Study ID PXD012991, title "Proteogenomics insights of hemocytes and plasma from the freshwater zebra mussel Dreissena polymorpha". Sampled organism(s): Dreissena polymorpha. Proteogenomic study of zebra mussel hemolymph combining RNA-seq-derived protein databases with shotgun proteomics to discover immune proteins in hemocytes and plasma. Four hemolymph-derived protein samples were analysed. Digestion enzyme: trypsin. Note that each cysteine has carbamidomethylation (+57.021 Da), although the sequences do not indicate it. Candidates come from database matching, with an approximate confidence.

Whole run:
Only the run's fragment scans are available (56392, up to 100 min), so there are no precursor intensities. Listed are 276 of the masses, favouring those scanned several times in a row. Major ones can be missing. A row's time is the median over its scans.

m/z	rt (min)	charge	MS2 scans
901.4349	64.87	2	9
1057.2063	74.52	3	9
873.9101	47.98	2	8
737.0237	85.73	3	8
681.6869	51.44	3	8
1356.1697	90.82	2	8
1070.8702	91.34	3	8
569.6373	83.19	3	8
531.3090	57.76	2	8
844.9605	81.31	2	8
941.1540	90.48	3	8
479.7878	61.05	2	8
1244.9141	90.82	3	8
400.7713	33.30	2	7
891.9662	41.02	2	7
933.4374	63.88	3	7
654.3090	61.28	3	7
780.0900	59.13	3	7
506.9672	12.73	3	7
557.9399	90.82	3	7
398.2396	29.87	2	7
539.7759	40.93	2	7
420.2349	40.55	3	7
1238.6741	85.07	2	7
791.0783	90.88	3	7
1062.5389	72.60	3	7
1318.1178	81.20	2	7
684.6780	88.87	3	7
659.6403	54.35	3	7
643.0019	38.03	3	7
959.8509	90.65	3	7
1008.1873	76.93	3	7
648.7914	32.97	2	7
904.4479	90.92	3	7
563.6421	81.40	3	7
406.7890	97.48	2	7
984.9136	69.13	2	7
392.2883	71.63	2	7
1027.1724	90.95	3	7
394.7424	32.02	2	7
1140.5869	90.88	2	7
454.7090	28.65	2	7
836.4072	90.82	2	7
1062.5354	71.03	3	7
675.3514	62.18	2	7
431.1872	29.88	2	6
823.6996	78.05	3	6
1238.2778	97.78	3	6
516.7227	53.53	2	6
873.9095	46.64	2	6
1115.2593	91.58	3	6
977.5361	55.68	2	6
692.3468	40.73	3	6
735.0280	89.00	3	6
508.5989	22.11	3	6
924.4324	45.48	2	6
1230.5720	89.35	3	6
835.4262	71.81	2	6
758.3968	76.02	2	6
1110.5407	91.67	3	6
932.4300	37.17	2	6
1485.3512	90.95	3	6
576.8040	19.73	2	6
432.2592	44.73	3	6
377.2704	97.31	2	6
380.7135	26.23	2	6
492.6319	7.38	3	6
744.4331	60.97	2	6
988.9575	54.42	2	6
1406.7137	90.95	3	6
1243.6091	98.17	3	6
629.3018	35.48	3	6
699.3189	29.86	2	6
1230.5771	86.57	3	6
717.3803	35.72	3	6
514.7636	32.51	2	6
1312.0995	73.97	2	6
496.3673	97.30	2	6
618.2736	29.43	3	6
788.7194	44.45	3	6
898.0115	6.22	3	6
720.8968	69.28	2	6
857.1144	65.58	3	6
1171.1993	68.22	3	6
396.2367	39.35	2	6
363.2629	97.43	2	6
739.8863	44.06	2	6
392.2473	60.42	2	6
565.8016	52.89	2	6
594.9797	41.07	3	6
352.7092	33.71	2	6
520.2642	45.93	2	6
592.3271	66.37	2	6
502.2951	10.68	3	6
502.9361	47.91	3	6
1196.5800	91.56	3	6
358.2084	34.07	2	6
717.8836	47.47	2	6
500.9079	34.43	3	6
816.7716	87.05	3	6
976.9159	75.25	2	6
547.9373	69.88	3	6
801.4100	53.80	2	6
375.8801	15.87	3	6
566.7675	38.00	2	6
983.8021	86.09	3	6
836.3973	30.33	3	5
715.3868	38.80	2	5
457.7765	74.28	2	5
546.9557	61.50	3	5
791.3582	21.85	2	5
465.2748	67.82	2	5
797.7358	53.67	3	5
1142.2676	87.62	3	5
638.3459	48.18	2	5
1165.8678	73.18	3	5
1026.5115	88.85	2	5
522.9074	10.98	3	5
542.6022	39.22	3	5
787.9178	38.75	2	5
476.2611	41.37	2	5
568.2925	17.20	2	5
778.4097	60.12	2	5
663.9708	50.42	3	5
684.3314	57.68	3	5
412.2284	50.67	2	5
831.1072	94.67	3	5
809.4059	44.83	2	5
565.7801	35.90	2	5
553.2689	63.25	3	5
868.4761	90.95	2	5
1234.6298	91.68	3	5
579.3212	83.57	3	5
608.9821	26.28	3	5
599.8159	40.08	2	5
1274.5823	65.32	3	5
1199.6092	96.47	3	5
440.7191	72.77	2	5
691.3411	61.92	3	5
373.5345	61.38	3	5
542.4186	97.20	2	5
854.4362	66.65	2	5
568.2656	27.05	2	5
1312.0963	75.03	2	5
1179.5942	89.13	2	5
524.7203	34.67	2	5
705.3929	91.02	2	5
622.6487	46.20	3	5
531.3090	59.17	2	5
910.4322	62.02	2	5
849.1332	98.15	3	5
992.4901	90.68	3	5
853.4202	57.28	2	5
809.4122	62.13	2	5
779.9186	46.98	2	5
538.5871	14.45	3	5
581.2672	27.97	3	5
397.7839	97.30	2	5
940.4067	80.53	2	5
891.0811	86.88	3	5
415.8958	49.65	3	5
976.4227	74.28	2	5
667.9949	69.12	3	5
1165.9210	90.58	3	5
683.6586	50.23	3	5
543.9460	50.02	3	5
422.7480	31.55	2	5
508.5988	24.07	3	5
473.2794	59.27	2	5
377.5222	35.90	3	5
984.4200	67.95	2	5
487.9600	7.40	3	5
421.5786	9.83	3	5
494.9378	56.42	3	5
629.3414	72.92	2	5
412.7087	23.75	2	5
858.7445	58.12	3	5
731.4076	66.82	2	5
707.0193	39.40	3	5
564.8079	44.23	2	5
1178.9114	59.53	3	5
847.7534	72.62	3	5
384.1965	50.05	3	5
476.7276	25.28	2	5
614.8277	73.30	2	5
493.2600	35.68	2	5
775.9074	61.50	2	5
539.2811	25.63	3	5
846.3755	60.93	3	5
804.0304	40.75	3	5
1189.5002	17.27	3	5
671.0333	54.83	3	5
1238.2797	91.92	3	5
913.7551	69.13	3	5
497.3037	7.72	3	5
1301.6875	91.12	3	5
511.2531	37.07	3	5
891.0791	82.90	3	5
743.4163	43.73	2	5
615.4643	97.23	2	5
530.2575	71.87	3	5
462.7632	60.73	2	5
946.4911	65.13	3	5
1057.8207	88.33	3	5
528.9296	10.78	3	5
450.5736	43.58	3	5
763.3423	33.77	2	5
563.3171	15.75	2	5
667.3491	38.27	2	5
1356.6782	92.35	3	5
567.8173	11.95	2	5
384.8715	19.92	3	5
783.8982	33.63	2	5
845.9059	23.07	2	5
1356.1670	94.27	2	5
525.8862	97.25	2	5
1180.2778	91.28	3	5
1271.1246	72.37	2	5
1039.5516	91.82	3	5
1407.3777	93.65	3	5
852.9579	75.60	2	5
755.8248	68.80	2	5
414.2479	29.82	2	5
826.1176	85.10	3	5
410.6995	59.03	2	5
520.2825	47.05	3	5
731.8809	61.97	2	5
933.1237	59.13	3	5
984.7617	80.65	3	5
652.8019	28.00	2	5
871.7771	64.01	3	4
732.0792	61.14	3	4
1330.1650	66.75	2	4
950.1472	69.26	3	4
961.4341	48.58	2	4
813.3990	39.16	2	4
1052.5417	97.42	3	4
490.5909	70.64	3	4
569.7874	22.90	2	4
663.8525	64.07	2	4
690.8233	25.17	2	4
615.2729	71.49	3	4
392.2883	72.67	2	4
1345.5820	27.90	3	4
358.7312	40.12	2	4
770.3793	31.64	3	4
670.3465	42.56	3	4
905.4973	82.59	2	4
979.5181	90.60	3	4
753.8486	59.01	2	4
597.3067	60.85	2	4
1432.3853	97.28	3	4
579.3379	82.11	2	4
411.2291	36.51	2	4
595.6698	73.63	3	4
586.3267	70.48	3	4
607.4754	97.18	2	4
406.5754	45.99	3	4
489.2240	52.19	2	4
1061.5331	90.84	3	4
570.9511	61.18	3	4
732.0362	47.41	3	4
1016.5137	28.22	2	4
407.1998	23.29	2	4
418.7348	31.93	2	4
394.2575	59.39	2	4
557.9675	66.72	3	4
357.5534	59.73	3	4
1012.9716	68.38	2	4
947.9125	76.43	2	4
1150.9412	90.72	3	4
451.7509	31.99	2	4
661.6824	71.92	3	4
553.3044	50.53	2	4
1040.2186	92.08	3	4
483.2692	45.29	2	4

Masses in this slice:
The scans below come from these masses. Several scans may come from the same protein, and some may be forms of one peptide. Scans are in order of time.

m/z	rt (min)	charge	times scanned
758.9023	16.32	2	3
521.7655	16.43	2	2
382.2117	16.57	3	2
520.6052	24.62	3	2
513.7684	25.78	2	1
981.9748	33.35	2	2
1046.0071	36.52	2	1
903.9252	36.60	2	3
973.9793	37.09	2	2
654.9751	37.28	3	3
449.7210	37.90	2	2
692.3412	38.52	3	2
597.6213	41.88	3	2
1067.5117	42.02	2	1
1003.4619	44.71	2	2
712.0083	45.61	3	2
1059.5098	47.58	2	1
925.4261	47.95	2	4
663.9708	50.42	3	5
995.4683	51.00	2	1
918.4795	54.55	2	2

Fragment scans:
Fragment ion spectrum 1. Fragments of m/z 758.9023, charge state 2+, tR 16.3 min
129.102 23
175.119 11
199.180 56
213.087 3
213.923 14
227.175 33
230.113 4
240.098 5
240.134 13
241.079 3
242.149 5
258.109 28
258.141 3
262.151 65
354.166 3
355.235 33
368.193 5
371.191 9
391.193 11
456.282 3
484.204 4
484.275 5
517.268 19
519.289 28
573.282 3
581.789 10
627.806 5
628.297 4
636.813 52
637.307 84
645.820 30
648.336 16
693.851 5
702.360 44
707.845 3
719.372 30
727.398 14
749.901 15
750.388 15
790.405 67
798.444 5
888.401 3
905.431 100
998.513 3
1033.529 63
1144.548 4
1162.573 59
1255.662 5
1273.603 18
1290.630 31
Match: LLQEKDAAEKESR (confidence 99%)
Protein: Myosin motor domain-containing protein (DPMN_026642, A0A9D4RDQ0)
Annotation:
175.119  y1
199.180  a2
227.175  b2
230.113  int QE-CO
240.098  int QE-H2O
242.149  int LQ
258.109  int QE
262.151  y2
355.235  b3
371.191  int LQE
391.193  y3
456.282  a4
484.275  b4
517.268  y9²⁺
519.289  y4
573.282  y10-NH3²⁺
581.789  y10²⁺
636.813  y11-H2O²⁺
637.307  y11-NH3²⁺
645.820  y11²⁺
648.336  y5
693.851  y12-NH3²⁺
702.360  y12²⁺
719.372  y6
727.398  b6
749.901  prec-H2O²⁺
750.388  prec-NH3²⁺
790.405  y7
798.444  b7
888.401  y8-NH3
905.431  y8
998.513  b9
1033.529  y9
1162.573  y10
1255.662  b11
1273.603  y11-NH3
1290.630  y11

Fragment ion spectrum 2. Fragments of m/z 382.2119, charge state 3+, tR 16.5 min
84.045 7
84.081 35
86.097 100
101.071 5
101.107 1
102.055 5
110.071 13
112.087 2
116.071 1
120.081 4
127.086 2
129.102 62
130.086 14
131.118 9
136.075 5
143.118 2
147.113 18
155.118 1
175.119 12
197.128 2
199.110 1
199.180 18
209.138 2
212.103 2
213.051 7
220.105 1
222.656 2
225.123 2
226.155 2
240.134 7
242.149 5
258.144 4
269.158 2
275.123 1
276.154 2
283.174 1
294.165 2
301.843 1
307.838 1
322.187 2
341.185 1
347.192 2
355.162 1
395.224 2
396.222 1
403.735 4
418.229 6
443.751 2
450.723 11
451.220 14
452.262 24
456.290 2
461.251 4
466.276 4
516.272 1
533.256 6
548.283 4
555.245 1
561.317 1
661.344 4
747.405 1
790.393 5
Against scan 1, this peptide measures about 372.18 Da lighter. Shifted by that mass: that scan's y4 to 147.113 (y1 here), y5 to 276.154 (y2 here), y6 to 347.192 (y3 here), y7 to 418.229 (y4 here), y8 to 533.256 (y5 here).
Match: LLQEKDAAEK (confidence 98%)
Protein: Myosin motor domain-containing protein (DPMN_026642, A0A9D4RDQ0)
Annotation:
84.045  Imm-E-H2O
84.081  Imm-K-NH3
86.097  Imm-L/I
101.071  Imm-Q
101.107  Imm-K
102.055  Imm-E
129.102  y1-H2O
130.086  y1-NH3
147.113  y1
199.180  a2
242.149  int LQ
258.144  y2-H2O
276.154  y2
347.192  y3
418.229  y4
450.723  y8-H2O²⁺
451.220  y8-NH3²⁺
516.272  y9²⁺
533.256  y5
661.344  y6
790.393  y7

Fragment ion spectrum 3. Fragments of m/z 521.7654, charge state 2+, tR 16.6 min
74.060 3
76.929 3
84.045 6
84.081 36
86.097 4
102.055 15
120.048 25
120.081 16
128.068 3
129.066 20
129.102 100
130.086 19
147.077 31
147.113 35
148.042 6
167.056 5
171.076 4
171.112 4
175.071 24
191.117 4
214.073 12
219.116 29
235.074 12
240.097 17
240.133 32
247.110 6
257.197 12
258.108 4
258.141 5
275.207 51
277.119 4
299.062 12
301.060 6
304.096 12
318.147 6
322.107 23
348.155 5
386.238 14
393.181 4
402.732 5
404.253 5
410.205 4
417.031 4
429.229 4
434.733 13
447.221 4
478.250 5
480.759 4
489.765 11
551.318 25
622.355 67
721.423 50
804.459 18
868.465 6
Match: SSM(+15.99)VAFEKK (confidence 99%)
Protein: Myosin motor domain-containing protein (DPMN_026642, A0A9D4RDQ0)
Annotation:
84.045  Imm-E-H2O
84.081  Imm-K-NH3
102.055  Imm-E
120.081  Imm-F
129.102  y1-H2O
130.086  y1-NH3
147.077  a2
147.113  y1
171.112  int VA
175.071  b2
219.116  int M(+15.99)V-CO
235.074  int SM(+15.99)
247.110  int M(+15.99)V
257.197  y2-H2O
258.108  b3-CH4SO
275.207  y2
277.119  int FE
304.096  b3-H2O
318.147  int M(+15.99)VA
322.107  b3
348.155  int AFE
386.238  y3-H2O
402.732  y7-CH4SO²⁺
404.253  y3
434.733  y7²⁺
447.221  int VAFE
478.250  y8²⁺
489.765  prec-CH4SO²⁺
551.318  y4
622.355  y5
721.423  y6
804.459  y7-CH4SO
868.465  y7

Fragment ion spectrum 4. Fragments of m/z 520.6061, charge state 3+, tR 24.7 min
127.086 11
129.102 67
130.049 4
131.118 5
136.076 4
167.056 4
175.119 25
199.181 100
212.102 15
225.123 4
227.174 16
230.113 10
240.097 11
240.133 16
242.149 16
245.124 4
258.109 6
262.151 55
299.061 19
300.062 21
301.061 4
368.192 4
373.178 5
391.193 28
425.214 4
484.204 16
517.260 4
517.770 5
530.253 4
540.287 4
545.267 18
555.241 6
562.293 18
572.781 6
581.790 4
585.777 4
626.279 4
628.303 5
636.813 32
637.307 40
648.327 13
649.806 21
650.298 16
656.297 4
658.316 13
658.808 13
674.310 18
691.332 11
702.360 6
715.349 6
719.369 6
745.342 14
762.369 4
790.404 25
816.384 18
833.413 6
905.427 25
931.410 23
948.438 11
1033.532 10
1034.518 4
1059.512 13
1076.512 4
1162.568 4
Match: no peptide assigned

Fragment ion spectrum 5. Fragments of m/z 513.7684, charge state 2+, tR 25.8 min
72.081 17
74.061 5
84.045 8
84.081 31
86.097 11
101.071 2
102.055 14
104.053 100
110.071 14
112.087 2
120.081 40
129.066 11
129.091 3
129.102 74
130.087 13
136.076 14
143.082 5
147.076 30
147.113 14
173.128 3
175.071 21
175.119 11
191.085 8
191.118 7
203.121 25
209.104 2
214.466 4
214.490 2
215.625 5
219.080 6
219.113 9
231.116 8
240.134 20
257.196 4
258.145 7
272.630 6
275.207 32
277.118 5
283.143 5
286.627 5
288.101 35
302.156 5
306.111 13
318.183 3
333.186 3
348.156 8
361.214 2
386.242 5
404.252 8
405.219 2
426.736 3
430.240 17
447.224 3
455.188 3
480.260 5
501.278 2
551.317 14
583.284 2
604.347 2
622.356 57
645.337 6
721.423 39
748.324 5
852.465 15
Relative to scan 3, this peptide measures about 15.99 Da lighter. Recurring here: scan 3's b2, y1, y2, y3, y4, y5 and y6. Shifted by that mass, divided by the ion's charge: scan 3's b3 to 306.111, y7 to 852.465, y7²⁺ to 426.736.
Match: SSMVAFEKK (confidence 99%)
Protein: Myosin motor domain-containing protein (DPMN_026642, A0A9D4RDQ0)
Annotation:
72.081  Imm-V
84.045  Imm-E-H2O
84.081  Imm-K-NH3
102.055  Imm-E
104.053  Imm-M
120.081  Imm-F
129.102  y1-H2O
130.087  y1-NH3
147.076  a2
147.113  y1
175.071  b2
191.085  int SM-CO
191.118  int AF-CO
203.121  int MV-CO
219.080  int SM
219.113  int AF
231.116  int MV
240.134  int EK-H2O
257.196  y2-H2O
258.145  int EK
275.207  y2
277.118  int FE
288.101  b3-H2O
302.156  int MVA
306.111  b3
318.183  int VAF
348.156  int AFE
361.214  y6²⁺
386.242  y3-H2O
404.252  y3
426.736  y7²⁺
447.224  int VAFE
551.317  y4
604.347  y5-H2O
622.356  y5
721.423  y6
852.465  y7

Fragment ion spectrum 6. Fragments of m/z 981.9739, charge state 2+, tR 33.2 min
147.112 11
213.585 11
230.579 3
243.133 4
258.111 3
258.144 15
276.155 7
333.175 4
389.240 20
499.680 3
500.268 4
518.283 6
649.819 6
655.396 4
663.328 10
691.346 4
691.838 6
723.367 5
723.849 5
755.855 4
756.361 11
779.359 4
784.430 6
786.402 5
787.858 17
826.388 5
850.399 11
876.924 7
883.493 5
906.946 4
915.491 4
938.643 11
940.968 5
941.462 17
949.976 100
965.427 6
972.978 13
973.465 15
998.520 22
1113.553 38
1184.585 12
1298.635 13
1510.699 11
Match: RKLQEEVDDANM(+15.99)ELEK (confidence 99%)
Protein: Myosin motor domain-containing protein (DPMN_026642, A0A9D4RDQ0)
Annotation:
147.112  y1
243.133  int EL
258.144  y2-H2O
276.155  y2
389.240  y3
500.268  y4-H2O
518.283  y4
649.819  b11²⁺
655.396  b5
779.359  y6
784.430  b6
786.402  y7-CH4SO
787.858  b13²⁺
850.399  y7
883.493  b7
949.976  prec-CH4SO²⁺
965.427  y8
972.978  prec-H2O²⁺
973.465  prec-NH3²⁺
998.520  b8
1113.553  b9
1184.585  b10
1298.635  b11

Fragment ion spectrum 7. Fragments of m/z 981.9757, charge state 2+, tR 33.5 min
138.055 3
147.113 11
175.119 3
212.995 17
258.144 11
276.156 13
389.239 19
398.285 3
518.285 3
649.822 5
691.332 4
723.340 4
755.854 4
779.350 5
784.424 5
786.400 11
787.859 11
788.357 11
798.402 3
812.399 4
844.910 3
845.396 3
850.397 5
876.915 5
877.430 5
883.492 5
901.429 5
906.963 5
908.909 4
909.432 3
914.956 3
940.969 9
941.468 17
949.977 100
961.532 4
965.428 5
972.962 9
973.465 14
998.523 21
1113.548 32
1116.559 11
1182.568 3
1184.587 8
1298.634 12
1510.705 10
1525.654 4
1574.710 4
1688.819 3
Same precursor as scan 6 and at about the same time. Recurring here: that scan's b13²⁺, y1, y2, y3, y4, y6, y7 and y8.
Match: RKLQEEVDDANM(+15.99)ELEK (confidence 99%)
Protein: Myosin motor domain-containing protein (DPMN_026642, A0A9D4RDQ0)
Annotation:
147.113  y1
258.144  y2-H2O
276.156  y2
389.239  y3
398.285  b3
518.285  y4
649.822  b11²⁺
723.340  b12²⁺
779.350  y6
784.424  b6
786.400  y7-CH4SO
787.859  b13²⁺
788.357  b13²⁺+i
850.397  y7
883.492  b7
901.429  y8-CH4SO
908.909  b15²⁺
949.977  prec-CH4SO²⁺
965.428  y8
972.962  prec-H2O²⁺
973.465  prec-NH3²⁺
998.523  b8
1113.548  b9
1184.587  b10
1298.634  b11
1510.705  b13-CH4SO
1574.710  b13

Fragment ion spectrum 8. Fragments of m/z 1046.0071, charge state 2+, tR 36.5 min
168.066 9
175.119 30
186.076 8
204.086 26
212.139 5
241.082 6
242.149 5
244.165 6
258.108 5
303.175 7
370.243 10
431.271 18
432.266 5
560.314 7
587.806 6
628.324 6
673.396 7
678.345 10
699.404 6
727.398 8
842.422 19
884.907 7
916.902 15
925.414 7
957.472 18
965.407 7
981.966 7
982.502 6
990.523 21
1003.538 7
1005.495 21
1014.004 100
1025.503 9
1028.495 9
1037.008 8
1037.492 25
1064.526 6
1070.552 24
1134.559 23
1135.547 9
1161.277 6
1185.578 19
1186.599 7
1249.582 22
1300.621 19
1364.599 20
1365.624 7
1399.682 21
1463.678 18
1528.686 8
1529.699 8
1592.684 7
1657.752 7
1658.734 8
Match: KLQEEVDDANM(+15.99)ELEKQR (confidence 99%)
Protein: Myosin motor domain-containing protein (DPMN_026642, A0A9D4RDQ0)
Annotation:
175.119  y1
303.175  y2
370.243  b3
431.271  y3
560.314  y4
628.324  b5
673.396  y5
699.404  a6
727.398  b6
842.422  b7
916.902  y15-NH3²⁺
925.414  y15²⁺
981.966  y16²⁺
1014.004  prec-CH4SO²⁺
1028.495  b9
1037.008  prec-H2O²⁺
1037.492  prec-NH3²⁺
1070.552  y9-CH4SO
1134.559  y9
1185.578  y10-CH4SO
1249.582  y10
1364.599  y11
1399.682  y12-CH4SO
1463.678  y12
1657.752  y14-CH4SO

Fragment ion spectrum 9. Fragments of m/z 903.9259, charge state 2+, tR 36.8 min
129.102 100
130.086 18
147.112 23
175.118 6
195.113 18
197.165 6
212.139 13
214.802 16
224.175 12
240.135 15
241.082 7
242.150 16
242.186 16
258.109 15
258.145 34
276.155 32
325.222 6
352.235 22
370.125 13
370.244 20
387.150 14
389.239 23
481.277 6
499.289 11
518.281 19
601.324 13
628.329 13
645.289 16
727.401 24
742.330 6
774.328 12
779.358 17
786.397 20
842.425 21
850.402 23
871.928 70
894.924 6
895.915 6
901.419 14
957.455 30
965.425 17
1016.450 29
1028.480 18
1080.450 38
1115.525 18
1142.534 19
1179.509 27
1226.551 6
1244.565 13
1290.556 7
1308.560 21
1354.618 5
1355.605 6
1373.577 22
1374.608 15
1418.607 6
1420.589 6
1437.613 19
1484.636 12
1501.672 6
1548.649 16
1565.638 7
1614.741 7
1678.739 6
Relative to scan 6, this peptide measures about 156.10 Da lighter. Shared peaks include scan 6's y1, y2, y3, y4, y6, y7 and y8. Shifted by that mass: scan 6's b5 to 499.289 (b4 here), b6 to 628.329 (b5 here), b7 to 727.401 (b6 here), b8 to 842.425 (b7 here), b9 to 957.455 (b8 here).
Match: KLQEEVDDANM(+15.99)ELEK (confidence 99%)
Protein: Myosin motor domain-containing protein (DPMN_026642, A0A9D4RDQ0)
Annotation:
129.102  y1-H2O
130.086  y1-NH3
147.112  y1
224.175  b2-H2O
242.150  int LQ
242.186  b2
258.109  int QE
258.145  y2-H2O
276.155  y2
352.235  b3-H2O
370.244  b3
387.150  int QEE
389.239  y3
481.277  b4-H2O
499.289  b4
518.281  y4
628.329  b5
645.289  b11²⁺
727.401  b6
774.328  y13-H2O²⁺
779.358  y6
786.397  y7-CH4SO
842.425  b7
850.402  y7
871.928  prec-CH4SO²⁺
894.924  prec-H2O²⁺
901.419  y8-CH4SO
957.455  b8
965.425  y8
1016.450  y9-CH4SO
1028.480  b9
1080.450  y9
1115.525  y10-CH4SO
1142.534  b10
1179.509  y10
1244.565  y11-CH4SO
1290.556  y11-H2O
1308.560  y11
1354.618  b12-CH4SO
1418.607  b12
1420.589  y12-NH3
1437.613  y12
1501.672  y13-CH4SO
1548.649  y13-NH3
1614.741  y14-CH4SO
1678.739  y14

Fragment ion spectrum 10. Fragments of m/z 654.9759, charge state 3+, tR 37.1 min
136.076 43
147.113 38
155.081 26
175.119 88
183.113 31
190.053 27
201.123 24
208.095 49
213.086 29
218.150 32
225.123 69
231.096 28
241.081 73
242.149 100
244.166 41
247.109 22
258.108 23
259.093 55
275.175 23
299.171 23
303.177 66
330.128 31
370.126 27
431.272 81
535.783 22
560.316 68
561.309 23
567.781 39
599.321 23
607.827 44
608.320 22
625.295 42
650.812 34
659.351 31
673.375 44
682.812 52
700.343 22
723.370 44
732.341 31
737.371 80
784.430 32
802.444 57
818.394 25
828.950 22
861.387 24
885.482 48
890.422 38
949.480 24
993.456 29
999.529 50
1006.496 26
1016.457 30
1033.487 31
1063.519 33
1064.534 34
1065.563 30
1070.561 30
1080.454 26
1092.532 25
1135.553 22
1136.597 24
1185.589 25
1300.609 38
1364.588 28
Relative to scan 8, this peptide measures about 128.09 Da lighter. Shared peaks include scan 8's y1, y2, y3 and y4. Shifted by that mass: that scan's b3 to 242.149 (b2 here).
Match: LQEEVDDANM(+15.99)ELEKQR (confidence 99%)
Protein: Myosin motor domain-containing protein (DPMN_026642, A0A9D4RDQ0)
Annotation:
175.119  y1
225.123  b2-NH3
242.149  b2
303.177  y2
330.128  int VDD
431.272  y3
535.783  y9-CH4SO²⁺
560.316  y4
567.781  y9²⁺
625.295  y10²⁺
650.812  y11-CH4SO²⁺
682.812  y11²⁺
700.343  y12-CH4SO²⁺
732.341  y12²⁺
784.430  y6-H2O
802.444  y6
861.387  y14²⁺
885.482  y7-CH4SO
949.480  y7
1063.519  y8
1070.561  y9-CH4SO
1185.589  y10-CH4SO
1300.609  y11-CH4SO

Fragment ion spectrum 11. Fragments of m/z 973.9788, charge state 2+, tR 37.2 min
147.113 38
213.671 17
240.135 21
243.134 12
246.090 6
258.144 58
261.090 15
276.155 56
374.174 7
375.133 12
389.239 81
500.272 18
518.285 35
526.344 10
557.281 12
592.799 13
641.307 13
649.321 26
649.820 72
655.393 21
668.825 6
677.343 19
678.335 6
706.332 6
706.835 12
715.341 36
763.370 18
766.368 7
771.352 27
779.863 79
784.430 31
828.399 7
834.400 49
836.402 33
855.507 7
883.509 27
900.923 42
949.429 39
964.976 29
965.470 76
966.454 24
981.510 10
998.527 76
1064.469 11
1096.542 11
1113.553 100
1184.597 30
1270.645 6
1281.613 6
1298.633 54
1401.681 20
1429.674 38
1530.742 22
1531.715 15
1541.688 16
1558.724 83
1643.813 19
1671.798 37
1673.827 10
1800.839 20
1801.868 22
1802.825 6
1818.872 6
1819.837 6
Relative to scan 6, this peptide measures about 15.99 Da lighter. The peaks in common include scan 6's b9, b10, b11, b11²⁺, y1, y2, y3 and y4. Shifted by that mass, divided by the ion's charge: that scan's b13²⁺ to 779.863, y6 to 763.370, y7 to 834.400, y8 to 949.429.
Match: RKLQEEVDDANMELEK (confidence 99%)
Protein: Myosin motor domain-containing protein (DPMN_026642, A0A9D4RDQ0)
Annotation:
147.113  y1
243.134  int EL
246.090  int NM
258.144  y2-H2O
261.090  int ME
276.155  y2
374.174  int MEL
375.133  int NME
389.239  y3
500.272  y4-H2O
518.285  y4
526.344  b4
557.281  b9²⁺
592.799  b10²⁺
641.307  b11-NH3²⁺
649.321  y5
649.820  b11²⁺
655.393  b5
706.332  b12-H2O²⁺
706.835  b12-NH3²⁺
715.341  b12²⁺
763.370  y6
771.352  b13-NH3²⁺
779.863  b13²⁺
784.430  b6
834.400  y7
836.402  b14²⁺
855.507  a7
883.509  b7
900.923  b15²⁺
949.429  y8
964.976  prec-H2O²⁺
965.470  prec-NH3²⁺
981.510  b8-NH3
998.527  b8
1113.553  b9
1184.597  b10
1270.645  a11
1281.613  b11-NH3
1298.633  b11
1401.681  a12
1429.674  b12
1541.688  b13-NH3
1558.724  b13
1643.813  a14
1671.798  b14
1800.839  b15

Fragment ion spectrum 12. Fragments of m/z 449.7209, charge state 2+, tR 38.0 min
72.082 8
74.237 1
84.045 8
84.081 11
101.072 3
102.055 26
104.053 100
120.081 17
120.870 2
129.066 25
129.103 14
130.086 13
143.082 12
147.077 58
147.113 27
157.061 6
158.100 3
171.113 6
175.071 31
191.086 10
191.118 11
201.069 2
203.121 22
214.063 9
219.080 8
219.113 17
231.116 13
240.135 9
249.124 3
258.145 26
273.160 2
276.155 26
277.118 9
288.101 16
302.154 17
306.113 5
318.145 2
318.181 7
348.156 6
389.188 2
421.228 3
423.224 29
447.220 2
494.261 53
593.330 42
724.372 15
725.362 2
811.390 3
Against scan 5, the neutral mass is about 128.10 Da lighter. Shared peaks include that scan's b2, b3 and y1. Moved by the same mass: that scan's y3 to 276.155 (y2 here), y4 to 423.224 (y3 here), y5 to 494.261 (y4 here), y6 to 593.330 (y5 here), y7 to 724.372 (y6 here).
Match: SSMVAFEK (confidence 99%)
Protein: Myosin motor domain-containing protein (DPMN_026642, A0A9D4RDQ0)
Annotation:
72.082  Imm-V
84.045  Imm-E-H2O
84.081  Imm-K-NH3
102.055  Imm-E
104.053  Imm-M
120.081  Imm-F
129.103  y1-H2O
130.086  y1-NH3
147.077  a2
147.113  y1
157.061  b2-H2O
171.113  int VA
175.071  b2
191.086  int SM-CO
191.118  int AF-CO
201.069  int SM-H2O
203.121  int MV-CO
219.080  int SM
219.113  int AF
231.116  int MV
249.124  int FE-CO
258.145  y2-H2O
276.155  y2
277.118  int FE
288.101  b3-H2O
302.154  int MVA
306.113  b3
318.181  int VAF
348.156  int AFE
389.188  int SMVA
423.224  y3
494.261  y4
593.330  y5
724.372  y6

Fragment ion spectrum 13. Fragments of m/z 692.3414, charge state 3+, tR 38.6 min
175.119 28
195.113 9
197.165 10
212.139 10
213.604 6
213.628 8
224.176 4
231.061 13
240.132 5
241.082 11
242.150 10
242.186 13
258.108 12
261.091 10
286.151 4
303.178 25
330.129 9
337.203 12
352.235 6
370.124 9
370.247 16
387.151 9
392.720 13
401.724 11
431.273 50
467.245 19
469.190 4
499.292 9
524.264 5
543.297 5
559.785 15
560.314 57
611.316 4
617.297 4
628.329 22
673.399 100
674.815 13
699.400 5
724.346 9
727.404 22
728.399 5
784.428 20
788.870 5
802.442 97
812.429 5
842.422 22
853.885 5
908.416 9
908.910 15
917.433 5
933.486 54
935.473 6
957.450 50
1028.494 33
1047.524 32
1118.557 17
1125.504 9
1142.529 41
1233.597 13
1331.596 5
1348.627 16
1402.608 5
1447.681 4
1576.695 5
Compared with scan 8, this peptide measures about 16.00 Da lighter. The peaks in common include that scan's b6, b7, b9, y1, y2, y3, y4 and y5. Shifted by that mass, divided by the ion's charge: scan 8's y9 to 1118.557, y10 to 1233.597, y11 to 1348.627, y12 to 1447.681, y15²⁺ to 917.433.
Match: KLQEEVDDANMELEKQR (confidence 99%)
Protein: Myosin motor domain-containing protein (DPMN_026642, A0A9D4RDQ0)
Annotation:
175.119  y1
224.176  b2-H2O
231.061  int DD
242.150  int LQ
242.186  b2
258.108  int QE
261.091  int ME
286.151  y2-NH3
303.178  y2
330.129  int VDD
337.203  y5²⁺
352.235  b3-H2O
370.247  b3
387.151  int QEE
392.720  y6-H2O²⁺
401.724  y6²⁺
431.273  y3
467.245  y7²⁺
499.292  b4
524.264  y8²⁺
543.297  y4-NH3
559.785  y9²⁺
560.314  y4
617.297  y10²⁺
628.329  b5
673.399  y5
674.815  y11²⁺
699.400  a6
724.346  y12²⁺
727.404  b6
784.428  y6-H2O
788.870  y13²⁺
802.442  y6
842.422  b7
908.416  y15-H2O²⁺
908.910  y15-NH3²⁺
917.433  y15²⁺
933.486  y7
957.450  b8
1028.494  b9
1047.524  y8
1118.557  y9
1125.504  b10-NH3
1142.529  b10
1233.597  y10
1331.596  y11-NH3
1348.627  y11
1402.608  b12
1447.681  y12

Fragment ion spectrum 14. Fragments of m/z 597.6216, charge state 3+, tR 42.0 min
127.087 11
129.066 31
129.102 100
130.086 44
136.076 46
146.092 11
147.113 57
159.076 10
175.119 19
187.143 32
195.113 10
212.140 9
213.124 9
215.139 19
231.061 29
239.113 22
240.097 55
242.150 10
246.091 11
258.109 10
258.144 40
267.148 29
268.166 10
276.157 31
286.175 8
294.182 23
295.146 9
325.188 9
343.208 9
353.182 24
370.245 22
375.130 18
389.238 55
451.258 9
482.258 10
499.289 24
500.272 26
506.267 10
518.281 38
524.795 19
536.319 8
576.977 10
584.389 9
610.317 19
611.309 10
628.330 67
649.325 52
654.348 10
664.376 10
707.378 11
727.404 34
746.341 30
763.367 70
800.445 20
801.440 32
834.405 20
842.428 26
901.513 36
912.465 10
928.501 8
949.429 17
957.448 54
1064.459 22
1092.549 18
Against scan 9, this peptide measures about 15.99 Da lighter. The peaks in common include that scan's b5, b6, b7, b8, y1, y2, y3 and y4. Moved by the same mass: that scan's y6 to 763.367, y7 to 834.405, y8 to 949.429, y9 to 1064.459.
Match: KLQEEVDDANMELEK (confidence 99%)
Protein: Myosin motor domain-containing protein (DPMN_026642, A0A9D4RDQ0)
Annotation:
129.102  y1-H2O
130.086  y1-NH3
147.113  y1
231.061  int DD
240.097  int QE-H2O
242.150  int LQ
246.091  int NM
258.109  int QE
258.144  y2-H2O
276.157  y2
370.245  b3
389.238  y3
482.258  b4-NH3
499.289  b4
500.272  y4-H2O
518.281  y4
610.317  b5-H2O
611.309  b5-NH3
628.330  b5
649.325  y5
727.404  b6
746.341  y6-NH3
763.367  y6
834.405  y7
842.428  b7
949.429  y8
957.448  b8
1064.459  y9

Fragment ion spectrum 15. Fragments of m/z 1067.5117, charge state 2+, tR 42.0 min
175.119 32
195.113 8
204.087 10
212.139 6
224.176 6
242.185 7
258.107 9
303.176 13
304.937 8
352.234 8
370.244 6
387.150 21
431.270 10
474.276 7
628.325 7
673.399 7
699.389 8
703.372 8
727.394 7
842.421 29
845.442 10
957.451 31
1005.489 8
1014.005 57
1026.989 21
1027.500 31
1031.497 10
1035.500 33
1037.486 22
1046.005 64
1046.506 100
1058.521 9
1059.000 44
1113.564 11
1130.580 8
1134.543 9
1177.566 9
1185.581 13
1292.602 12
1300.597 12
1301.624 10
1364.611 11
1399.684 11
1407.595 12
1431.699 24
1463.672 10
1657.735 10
Relative to scan 8, this peptide measures about 43.01 Da heavier. Recurring here: that scan's b3, b5, b6, b7, y1 and y2. Moved by the same mass: scan 8's y3 to 474.276, y9 to 1177.566, y10 to 1292.602, y11 to 1407.595.
Match: KLQEEVDDANM(+15.99)ELEK(+43.01)QR (confidence 75%)
Protein: Myosin motor domain-containing protein (DPMN_026642, A0A9D4RDQ0), if the peptide is right
Annotation:
175.119  y1
224.176  b2-H2O
242.185  b2
303.176  y2
352.234  b3-H2O
370.244  b3
387.150  int QEE
474.276  y3
628.325  b5
699.389  y5-NH3
727.394  b6
842.421  b7
845.442  y6
957.451  b8
1035.500  prec-CH4SO²⁺
1059.000  prec-NH3²⁺
1113.564  y9-CH4SO
1177.566  y9
1292.602  y10
1407.595  y11

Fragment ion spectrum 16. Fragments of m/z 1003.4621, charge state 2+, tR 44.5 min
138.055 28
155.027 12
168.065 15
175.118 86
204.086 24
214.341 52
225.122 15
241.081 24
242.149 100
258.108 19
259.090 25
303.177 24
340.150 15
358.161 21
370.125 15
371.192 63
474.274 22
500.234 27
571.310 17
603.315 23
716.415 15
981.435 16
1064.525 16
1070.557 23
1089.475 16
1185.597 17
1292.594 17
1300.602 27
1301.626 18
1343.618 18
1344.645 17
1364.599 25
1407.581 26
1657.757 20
Relative to scan 10, the neutral mass is about 43.00 Da heavier. Shared peaks include scan 10's b2, y1 and y2. Moved by the same mass: that scan's y3 to 474.274, y4 to 603.315.
Match: LQEEVDDANM(+15.99)ELEK(+43.01)QR (confidence 90%)
Protein: Myosin motor domain-containing protein (DPMN_026642, A0A9D4RDQ0)
Annotation:
175.118  y1
225.122  b2-NH3
241.081  int EE-H2O
242.149  b2
258.108  int QE
259.090  int EE
303.177  y2
340.150  int EEV-H2O
358.161  int EEV
371.192  b3
474.274  y3
500.234  b4
603.315  y4
716.415  y5
1292.594  y10
1343.618  y11-CH4SO

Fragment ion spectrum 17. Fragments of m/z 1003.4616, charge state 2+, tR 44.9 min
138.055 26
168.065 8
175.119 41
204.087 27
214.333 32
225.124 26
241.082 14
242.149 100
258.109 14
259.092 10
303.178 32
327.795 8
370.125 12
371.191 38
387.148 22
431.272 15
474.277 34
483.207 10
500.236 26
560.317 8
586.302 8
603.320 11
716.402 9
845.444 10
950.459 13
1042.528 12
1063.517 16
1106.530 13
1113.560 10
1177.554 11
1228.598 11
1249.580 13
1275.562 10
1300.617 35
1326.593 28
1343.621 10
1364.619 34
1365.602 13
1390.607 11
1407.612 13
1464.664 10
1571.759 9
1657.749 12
The same precursor as scan 16 and at about the same time. Recurring here: that scan's b2, b3, b4, y1, y2, y3, y4 and y5.
Match: LQEEVDDANM(+15.99)ELEK(+43.01)QR (confidence 90%)
Protein: Myosin motor domain-containing protein (DPMN_026642, A0A9D4RDQ0)
Annotation:
175.119  y1
225.124  b2-NH3
241.082  int EE-H2O
242.149  b2
258.109  int QE
259.092  int EE
303.178  y2
371.191  b3
387.148  int QEE
474.277  y3
483.207  b4-NH3
500.236  b4
586.302  y4-NH3
603.320  y4
716.402  y5
845.444  y6
1042.528  y8-CH4SO
1106.530  y8
1113.560  y9-CH4SO
1177.554  y9
1275.562  y10-NH3
1343.621  y11-CH4SO
1407.612  y11

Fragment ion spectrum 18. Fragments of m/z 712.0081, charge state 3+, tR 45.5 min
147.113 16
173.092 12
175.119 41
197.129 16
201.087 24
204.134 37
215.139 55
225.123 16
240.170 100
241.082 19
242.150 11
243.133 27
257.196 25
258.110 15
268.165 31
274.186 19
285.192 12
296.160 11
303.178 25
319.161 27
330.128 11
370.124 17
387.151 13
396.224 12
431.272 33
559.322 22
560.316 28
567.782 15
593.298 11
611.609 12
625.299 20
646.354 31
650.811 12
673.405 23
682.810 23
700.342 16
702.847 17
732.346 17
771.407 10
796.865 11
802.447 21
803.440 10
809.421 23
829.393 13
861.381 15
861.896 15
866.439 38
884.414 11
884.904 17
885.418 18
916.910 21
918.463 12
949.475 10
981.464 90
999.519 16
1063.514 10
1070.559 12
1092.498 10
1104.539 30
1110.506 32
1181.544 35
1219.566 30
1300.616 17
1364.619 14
Compared with scan 8, this peptide measures about 43.00 Da heavier. The peaks in common include that scan's y1, y2, y3, y4, y5 and y11. Moved by the same mass: scan 8's b7 to 885.418.
Match: K(+43.01)LQEEVDDANM(+15.99)ELEKQR (confidence 85%) or (+43.01)-KLQEEVDDANM(+15.99)ELEKQR (confidence 5%)
Positional isomers that this scan does not fully resolve.
Protein: Myosin motor domain-containing protein (DPMN_026642, A0A9D4RDQ0)
Annotation (best match):
175.119  y1
257.196  a2
268.165  b2-NH3
285.192  b2
303.178  y2
330.128  int VDD
387.151  int QEE
396.224  b3-NH3
431.272  y3
560.316  y4
567.782  y9²⁺
593.298  y10-CH4SO²⁺
625.299  y10²⁺
650.811  y11-CH4SO²⁺
673.405  y5
682.810  y11²⁺
700.342  y12-CH4SO²⁺
732.346  y12²⁺
796.865  y13²⁺
802.447  y6
829.393  y14-CH4SO²⁺
861.381  y14²⁺
885.418  b7
916.910  y15-NH3²⁺
949.475  y7
999.519  y8-CH4SO
1063.514  y8
1070.559  y9-CH4SO
1300.616  y11-CH4SO
1364.619  y11

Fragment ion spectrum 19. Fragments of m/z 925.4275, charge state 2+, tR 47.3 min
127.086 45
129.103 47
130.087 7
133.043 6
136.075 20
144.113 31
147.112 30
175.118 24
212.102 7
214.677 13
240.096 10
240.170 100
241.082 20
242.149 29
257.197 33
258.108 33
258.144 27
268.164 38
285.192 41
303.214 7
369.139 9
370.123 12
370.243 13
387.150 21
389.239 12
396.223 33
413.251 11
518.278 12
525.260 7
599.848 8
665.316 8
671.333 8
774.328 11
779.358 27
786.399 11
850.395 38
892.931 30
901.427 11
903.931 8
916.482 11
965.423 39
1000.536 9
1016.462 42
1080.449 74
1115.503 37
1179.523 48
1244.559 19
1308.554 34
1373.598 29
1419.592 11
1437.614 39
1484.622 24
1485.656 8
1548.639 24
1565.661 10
Against scan 9, the neutral mass is about 43.00 Da heavier. Recurring here: that scan's y4, y6, y7, y8, y9, y10, y11 and y12. Moved by the same mass: that scan's b2 to 285.192, b3 to 413.251, b5 to 671.333.
Match: K(+43.01)LQEEVDDANM(+15.99)ELEK (confidence 90%)
Protein: Myosin motor domain-containing protein (DPMN_026642, A0A9D4RDQ0)
Annotation:
129.103  y1-H2O
130.087  y1-NH3
144.113  a1
147.112  y1
240.096  int QE-H2O
242.149  int LQ
257.197  a2
258.108  int QE
258.144  y2-H2O
268.164  b2-NH3
285.192  b2
369.139  int QEE-H2O
387.150  int QEE
389.239  y3
396.223  b3-NH3
413.251  b3
518.278  y4
525.260  b4-NH3
665.316  y5
671.333  b5
774.328  y13-H2O²⁺
779.358  y6
786.399  y7-CH4SO
850.395  y7
901.427  y8-CH4SO
965.423  y8
1080.449  y9
1179.523  y10
1244.559  y11-CH4SO
1308.554  y11
1373.598  y12-CH4SO
1419.592  y12-H2O
1437.614  y12
1548.639  y13-NH3
1565.661  y13

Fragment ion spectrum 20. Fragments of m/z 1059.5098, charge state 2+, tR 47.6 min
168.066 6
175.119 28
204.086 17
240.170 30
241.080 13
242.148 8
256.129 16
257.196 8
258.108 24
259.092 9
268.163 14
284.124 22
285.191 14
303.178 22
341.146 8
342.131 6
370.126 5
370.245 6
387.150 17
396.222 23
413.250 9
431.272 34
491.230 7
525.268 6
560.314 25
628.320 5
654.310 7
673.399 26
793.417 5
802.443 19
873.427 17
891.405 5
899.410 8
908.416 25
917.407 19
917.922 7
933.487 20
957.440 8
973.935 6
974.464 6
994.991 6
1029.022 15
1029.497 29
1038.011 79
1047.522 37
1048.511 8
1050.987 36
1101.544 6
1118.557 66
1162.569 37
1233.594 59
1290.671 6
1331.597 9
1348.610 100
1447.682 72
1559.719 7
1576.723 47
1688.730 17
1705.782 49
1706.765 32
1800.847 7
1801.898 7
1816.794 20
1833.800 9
Compared with scan 18, the neutral mass is about 16.00 Da lighter. Shared peaks include scan 18's b2, y1, y2, y3, y4, y5 and y6. Moved by the same mass: scan 18's y7 to 933.487, y8 to 1047.522, y11 to 1348.610.
Match: (+43.01)-KLQEEVDDANMELEKQR (confidence 50%) or K(+43.01)LQEEVDDANMELEKQR (confidence 35%)
Positional isomers that this scan does not fully resolve.
Protein: Myosin motor domain-containing protein (DPMN_026642, A0A9D4RDQ0)
Annotation (best match):
175.119  y1
241.080  int EE-H2O
242.148  int LQ
257.196  a2
258.108  int QE
259.092  int EE
268.163  b2-NH3
285.191  b2
303.178  y2
387.150  int QEE
396.222  b3-NH3
413.250  b3
431.272  y3
525.268  b4-NH3
560.314  y4
654.310  b5-NH3
673.399  y5
802.443  y6
899.410  b15-H2O²⁺
908.416  b15²⁺
917.407  y15²⁺
933.487  y7
1047.522  y8
1050.987  prec-NH3²⁺
1101.544  y9-NH3
1118.557  y9
1233.594  y10
1331.597  y11-NH3
1348.610  y11
1447.682  y12
1576.723  y13
1688.730  y14-NH3
1705.782  y14
1816.794  y15-NH3
1833.800  y15

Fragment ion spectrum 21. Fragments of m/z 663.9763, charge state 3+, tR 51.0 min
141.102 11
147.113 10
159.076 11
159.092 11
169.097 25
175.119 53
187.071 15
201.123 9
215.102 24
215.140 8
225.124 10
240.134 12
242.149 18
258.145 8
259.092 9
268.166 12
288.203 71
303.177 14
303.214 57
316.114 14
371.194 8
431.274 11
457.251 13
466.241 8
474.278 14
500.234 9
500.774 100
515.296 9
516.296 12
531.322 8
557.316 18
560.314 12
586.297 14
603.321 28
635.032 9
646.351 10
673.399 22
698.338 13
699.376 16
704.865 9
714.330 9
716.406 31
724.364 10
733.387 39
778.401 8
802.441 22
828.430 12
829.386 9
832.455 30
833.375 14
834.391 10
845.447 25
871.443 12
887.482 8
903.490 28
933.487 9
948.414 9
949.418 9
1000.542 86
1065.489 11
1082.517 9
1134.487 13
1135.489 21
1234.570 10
Relative to scan 17, this peptide measures about 16.00 Da lighter. Shared peaks include that scan's b3, b4, y1, y2, y3, y4, y5 and y6.
Match: LQEEVDDANMELEK(+43.01)QR (confidence 90%)
Protein: Myosin motor domain-containing protein (DPMN_026642, A0A9D4RDQ0)
Annotation:
175.119  y1
225.124  b2-NH3
242.149  b2
303.177  y2
371.194  b3
457.251  y3-NH3
474.278  y3
500.234  b4
586.297  y4-NH3
603.321  y4
699.376  y5-NH3
714.330  b6
716.406  y5
845.447  y6

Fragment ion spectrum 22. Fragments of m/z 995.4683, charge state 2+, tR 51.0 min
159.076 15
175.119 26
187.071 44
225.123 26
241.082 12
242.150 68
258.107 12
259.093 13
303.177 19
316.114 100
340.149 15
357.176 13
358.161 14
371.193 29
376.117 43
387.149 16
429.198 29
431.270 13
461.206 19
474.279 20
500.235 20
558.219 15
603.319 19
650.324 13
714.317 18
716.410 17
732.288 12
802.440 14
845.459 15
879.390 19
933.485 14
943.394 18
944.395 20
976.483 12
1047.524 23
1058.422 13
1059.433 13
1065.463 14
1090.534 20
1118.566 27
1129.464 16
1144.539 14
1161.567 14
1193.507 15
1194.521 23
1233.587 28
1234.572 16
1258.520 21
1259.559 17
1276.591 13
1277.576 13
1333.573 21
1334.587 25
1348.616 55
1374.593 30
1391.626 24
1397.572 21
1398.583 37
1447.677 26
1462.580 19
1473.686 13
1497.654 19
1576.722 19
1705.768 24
The same neutral mass as scan 21, in a different charge state and at about the same time. Shared peaks include that scan's b3, b4, y1, y2, y3, y4, y5 and y6.
Match: LQEEVDDANMELEK(+43.01)QR (confidence 90%)
Protein: Myosin motor domain-containing protein (DPMN_026642, A0A9D4RDQ0)
Annotation:
175.119  y1
225.123  b2-NH3
242.150  b2
303.177  y2
340.149  int EEV-H2O
358.161  int EEV
371.193  b3
387.149  int QEE
474.279  y3
500.235  b4
603.319  y4
716.410  y5
845.459  y6
976.483  y7
1090.534  y8
1144.539  y9-NH3
1161.567  y9
1259.559  y10-NH3
1276.591  y10
1374.593  y11-NH3
1391.626  y11

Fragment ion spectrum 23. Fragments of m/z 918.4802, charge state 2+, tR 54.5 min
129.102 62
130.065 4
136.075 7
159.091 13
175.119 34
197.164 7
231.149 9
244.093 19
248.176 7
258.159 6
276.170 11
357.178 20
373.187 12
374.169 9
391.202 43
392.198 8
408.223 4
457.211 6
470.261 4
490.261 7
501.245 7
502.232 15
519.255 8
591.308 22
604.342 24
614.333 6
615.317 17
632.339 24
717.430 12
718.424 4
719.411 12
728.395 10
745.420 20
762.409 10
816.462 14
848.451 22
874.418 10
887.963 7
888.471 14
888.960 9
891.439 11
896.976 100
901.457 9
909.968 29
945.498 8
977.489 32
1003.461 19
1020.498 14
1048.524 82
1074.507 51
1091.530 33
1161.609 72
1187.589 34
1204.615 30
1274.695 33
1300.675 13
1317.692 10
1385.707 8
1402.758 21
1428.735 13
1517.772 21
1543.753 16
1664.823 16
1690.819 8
Match: KFDQLLAEEK(+43.01)TVSER (confidence 85%)
Protein: Myosin motor domain-containing protein (DPMN_026642, A0A9D4RDQ0)
Annotation:
175.119  y1
244.093  int DQ
248.176  a2
258.159  b2-H2O
276.170  b2
357.178  int DQL
373.187  b3-H2O
374.169  b3-NH3
470.261  int DQLL
490.261  y4
501.245  b4-H2O
502.232  b4-NH3
519.255  b4
591.308  y5
604.342  a5
614.333  b5-H2O
615.317  b5-NH3
632.339  b5
717.430  a6
728.395  b6-NH3
745.420  b6
762.409  y6
816.462  b7
874.418  y7-NH3
909.968  prec-NH3²⁺
945.498  b8
1003.461  y8-NH3
1020.498  y8
1074.507  y9-NH3
1091.530  y9
1187.589  y10-NH3
1204.615  y10
1300.675  y11-NH3
1317.692  y11
1428.735  b12-NH3
1543.753  y13-NH3
1690.819  y14-NH3

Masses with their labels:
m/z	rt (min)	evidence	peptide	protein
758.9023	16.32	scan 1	LLQEKDAAEKESR	Myosin motor domain-containing protein (A0A9D4RDQ0)
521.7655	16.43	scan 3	SSM(+15.99)VAFEKK	Myosin motor domain-containing protein (A0A9D4RDQ0)
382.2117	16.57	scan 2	LLQEKDAAEK	Myosin motor domain-containing protein (A0A9D4RDQ0)
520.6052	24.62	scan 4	unknown	-
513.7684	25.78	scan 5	SSMVAFEKK	Myosin motor domain-containing protein (A0A9D4RDQ0)
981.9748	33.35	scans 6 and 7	RKLQEEVDDANM(+15.99)ELEK	Myosin motor domain-containing protein (A0A9D4RDQ0)
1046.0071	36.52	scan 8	KLQEEVDDANM(+15.99)ELEKQR	Myosin motor domain-containing protein (A0A9D4RDQ0)
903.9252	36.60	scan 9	KLQEEVDDANM(+15.99)ELEK	Myosin motor domain-containing protein (A0A9D4RDQ0)
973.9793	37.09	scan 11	RKLQEEVDDANMELEK	Myosin motor domain-containing protein (A0A9D4RDQ0)
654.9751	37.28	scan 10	LQEEVDDANM(+15.99)ELEKQR	Myosin motor domain-containing protein (A0A9D4RDQ0)
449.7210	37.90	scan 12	SSMVAFEK	Myosin motor domain-containing protein (A0A9D4RDQ0)
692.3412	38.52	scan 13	KLQEEVDDANMELEKQR	Myosin motor domain-containing protein (A0A9D4RDQ0)
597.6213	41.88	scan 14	KLQEEVDDANMELEK	Myosin motor domain-containing protein (A0A9D4RDQ0)
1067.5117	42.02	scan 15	KLQEEVDDANM(+15.99)ELEK(+43.01)QR (uncertain)	Myosin motor domain-containing protein (A0A9D4RDQ0), if the peptide is right
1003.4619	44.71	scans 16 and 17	LQEEVDDANM(+15.99)ELEK(+43.01)QR	Myosin motor domain-containing protein (A0A9D4RDQ0)
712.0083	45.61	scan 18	K(+43.01)LQEEVDDANM(+15.99)ELEKQR (site uncertain)	Myosin motor domain-containing protein (A0A9D4RDQ0)
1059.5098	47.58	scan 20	(+43.01)-KLQEEVDDANMELEKQR (site uncertain)	Myosin motor domain-containing protein (A0A9D4RDQ0)
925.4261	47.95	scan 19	K(+43.01)LQEEVDDANM(+15.99)ELEK	Myosin motor domain-containing protein (A0A9D4RDQ0)
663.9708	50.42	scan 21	LQEEVDDANMELEK(+43.01)QR	Myosin motor domain-containing protein (A0A9D4RDQ0)
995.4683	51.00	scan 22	LQEEVDDANMELEK(+43.01)QR	Myosin motor domain-containing protein (A0A9D4RDQ0)
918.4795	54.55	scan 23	KFDQLLAEEK(+43.01)TVSER	Myosin motor domain-containing protein (A0A9D4RDQ0)

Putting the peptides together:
- Scans 1, 2, 3, 5, 6, 7, 8, 9, 10, 11, 12, 13, 14, 16, 17, 18, 19, 20, 21, 22 and 23: 9 peptides of Myosin motor domain-containing protein (DPMN_026642, A0A9D4RDQ0). These scans cover residues 1316-1342 and 1345-1372 of its 1856 residues. Scan 15 may belong here too.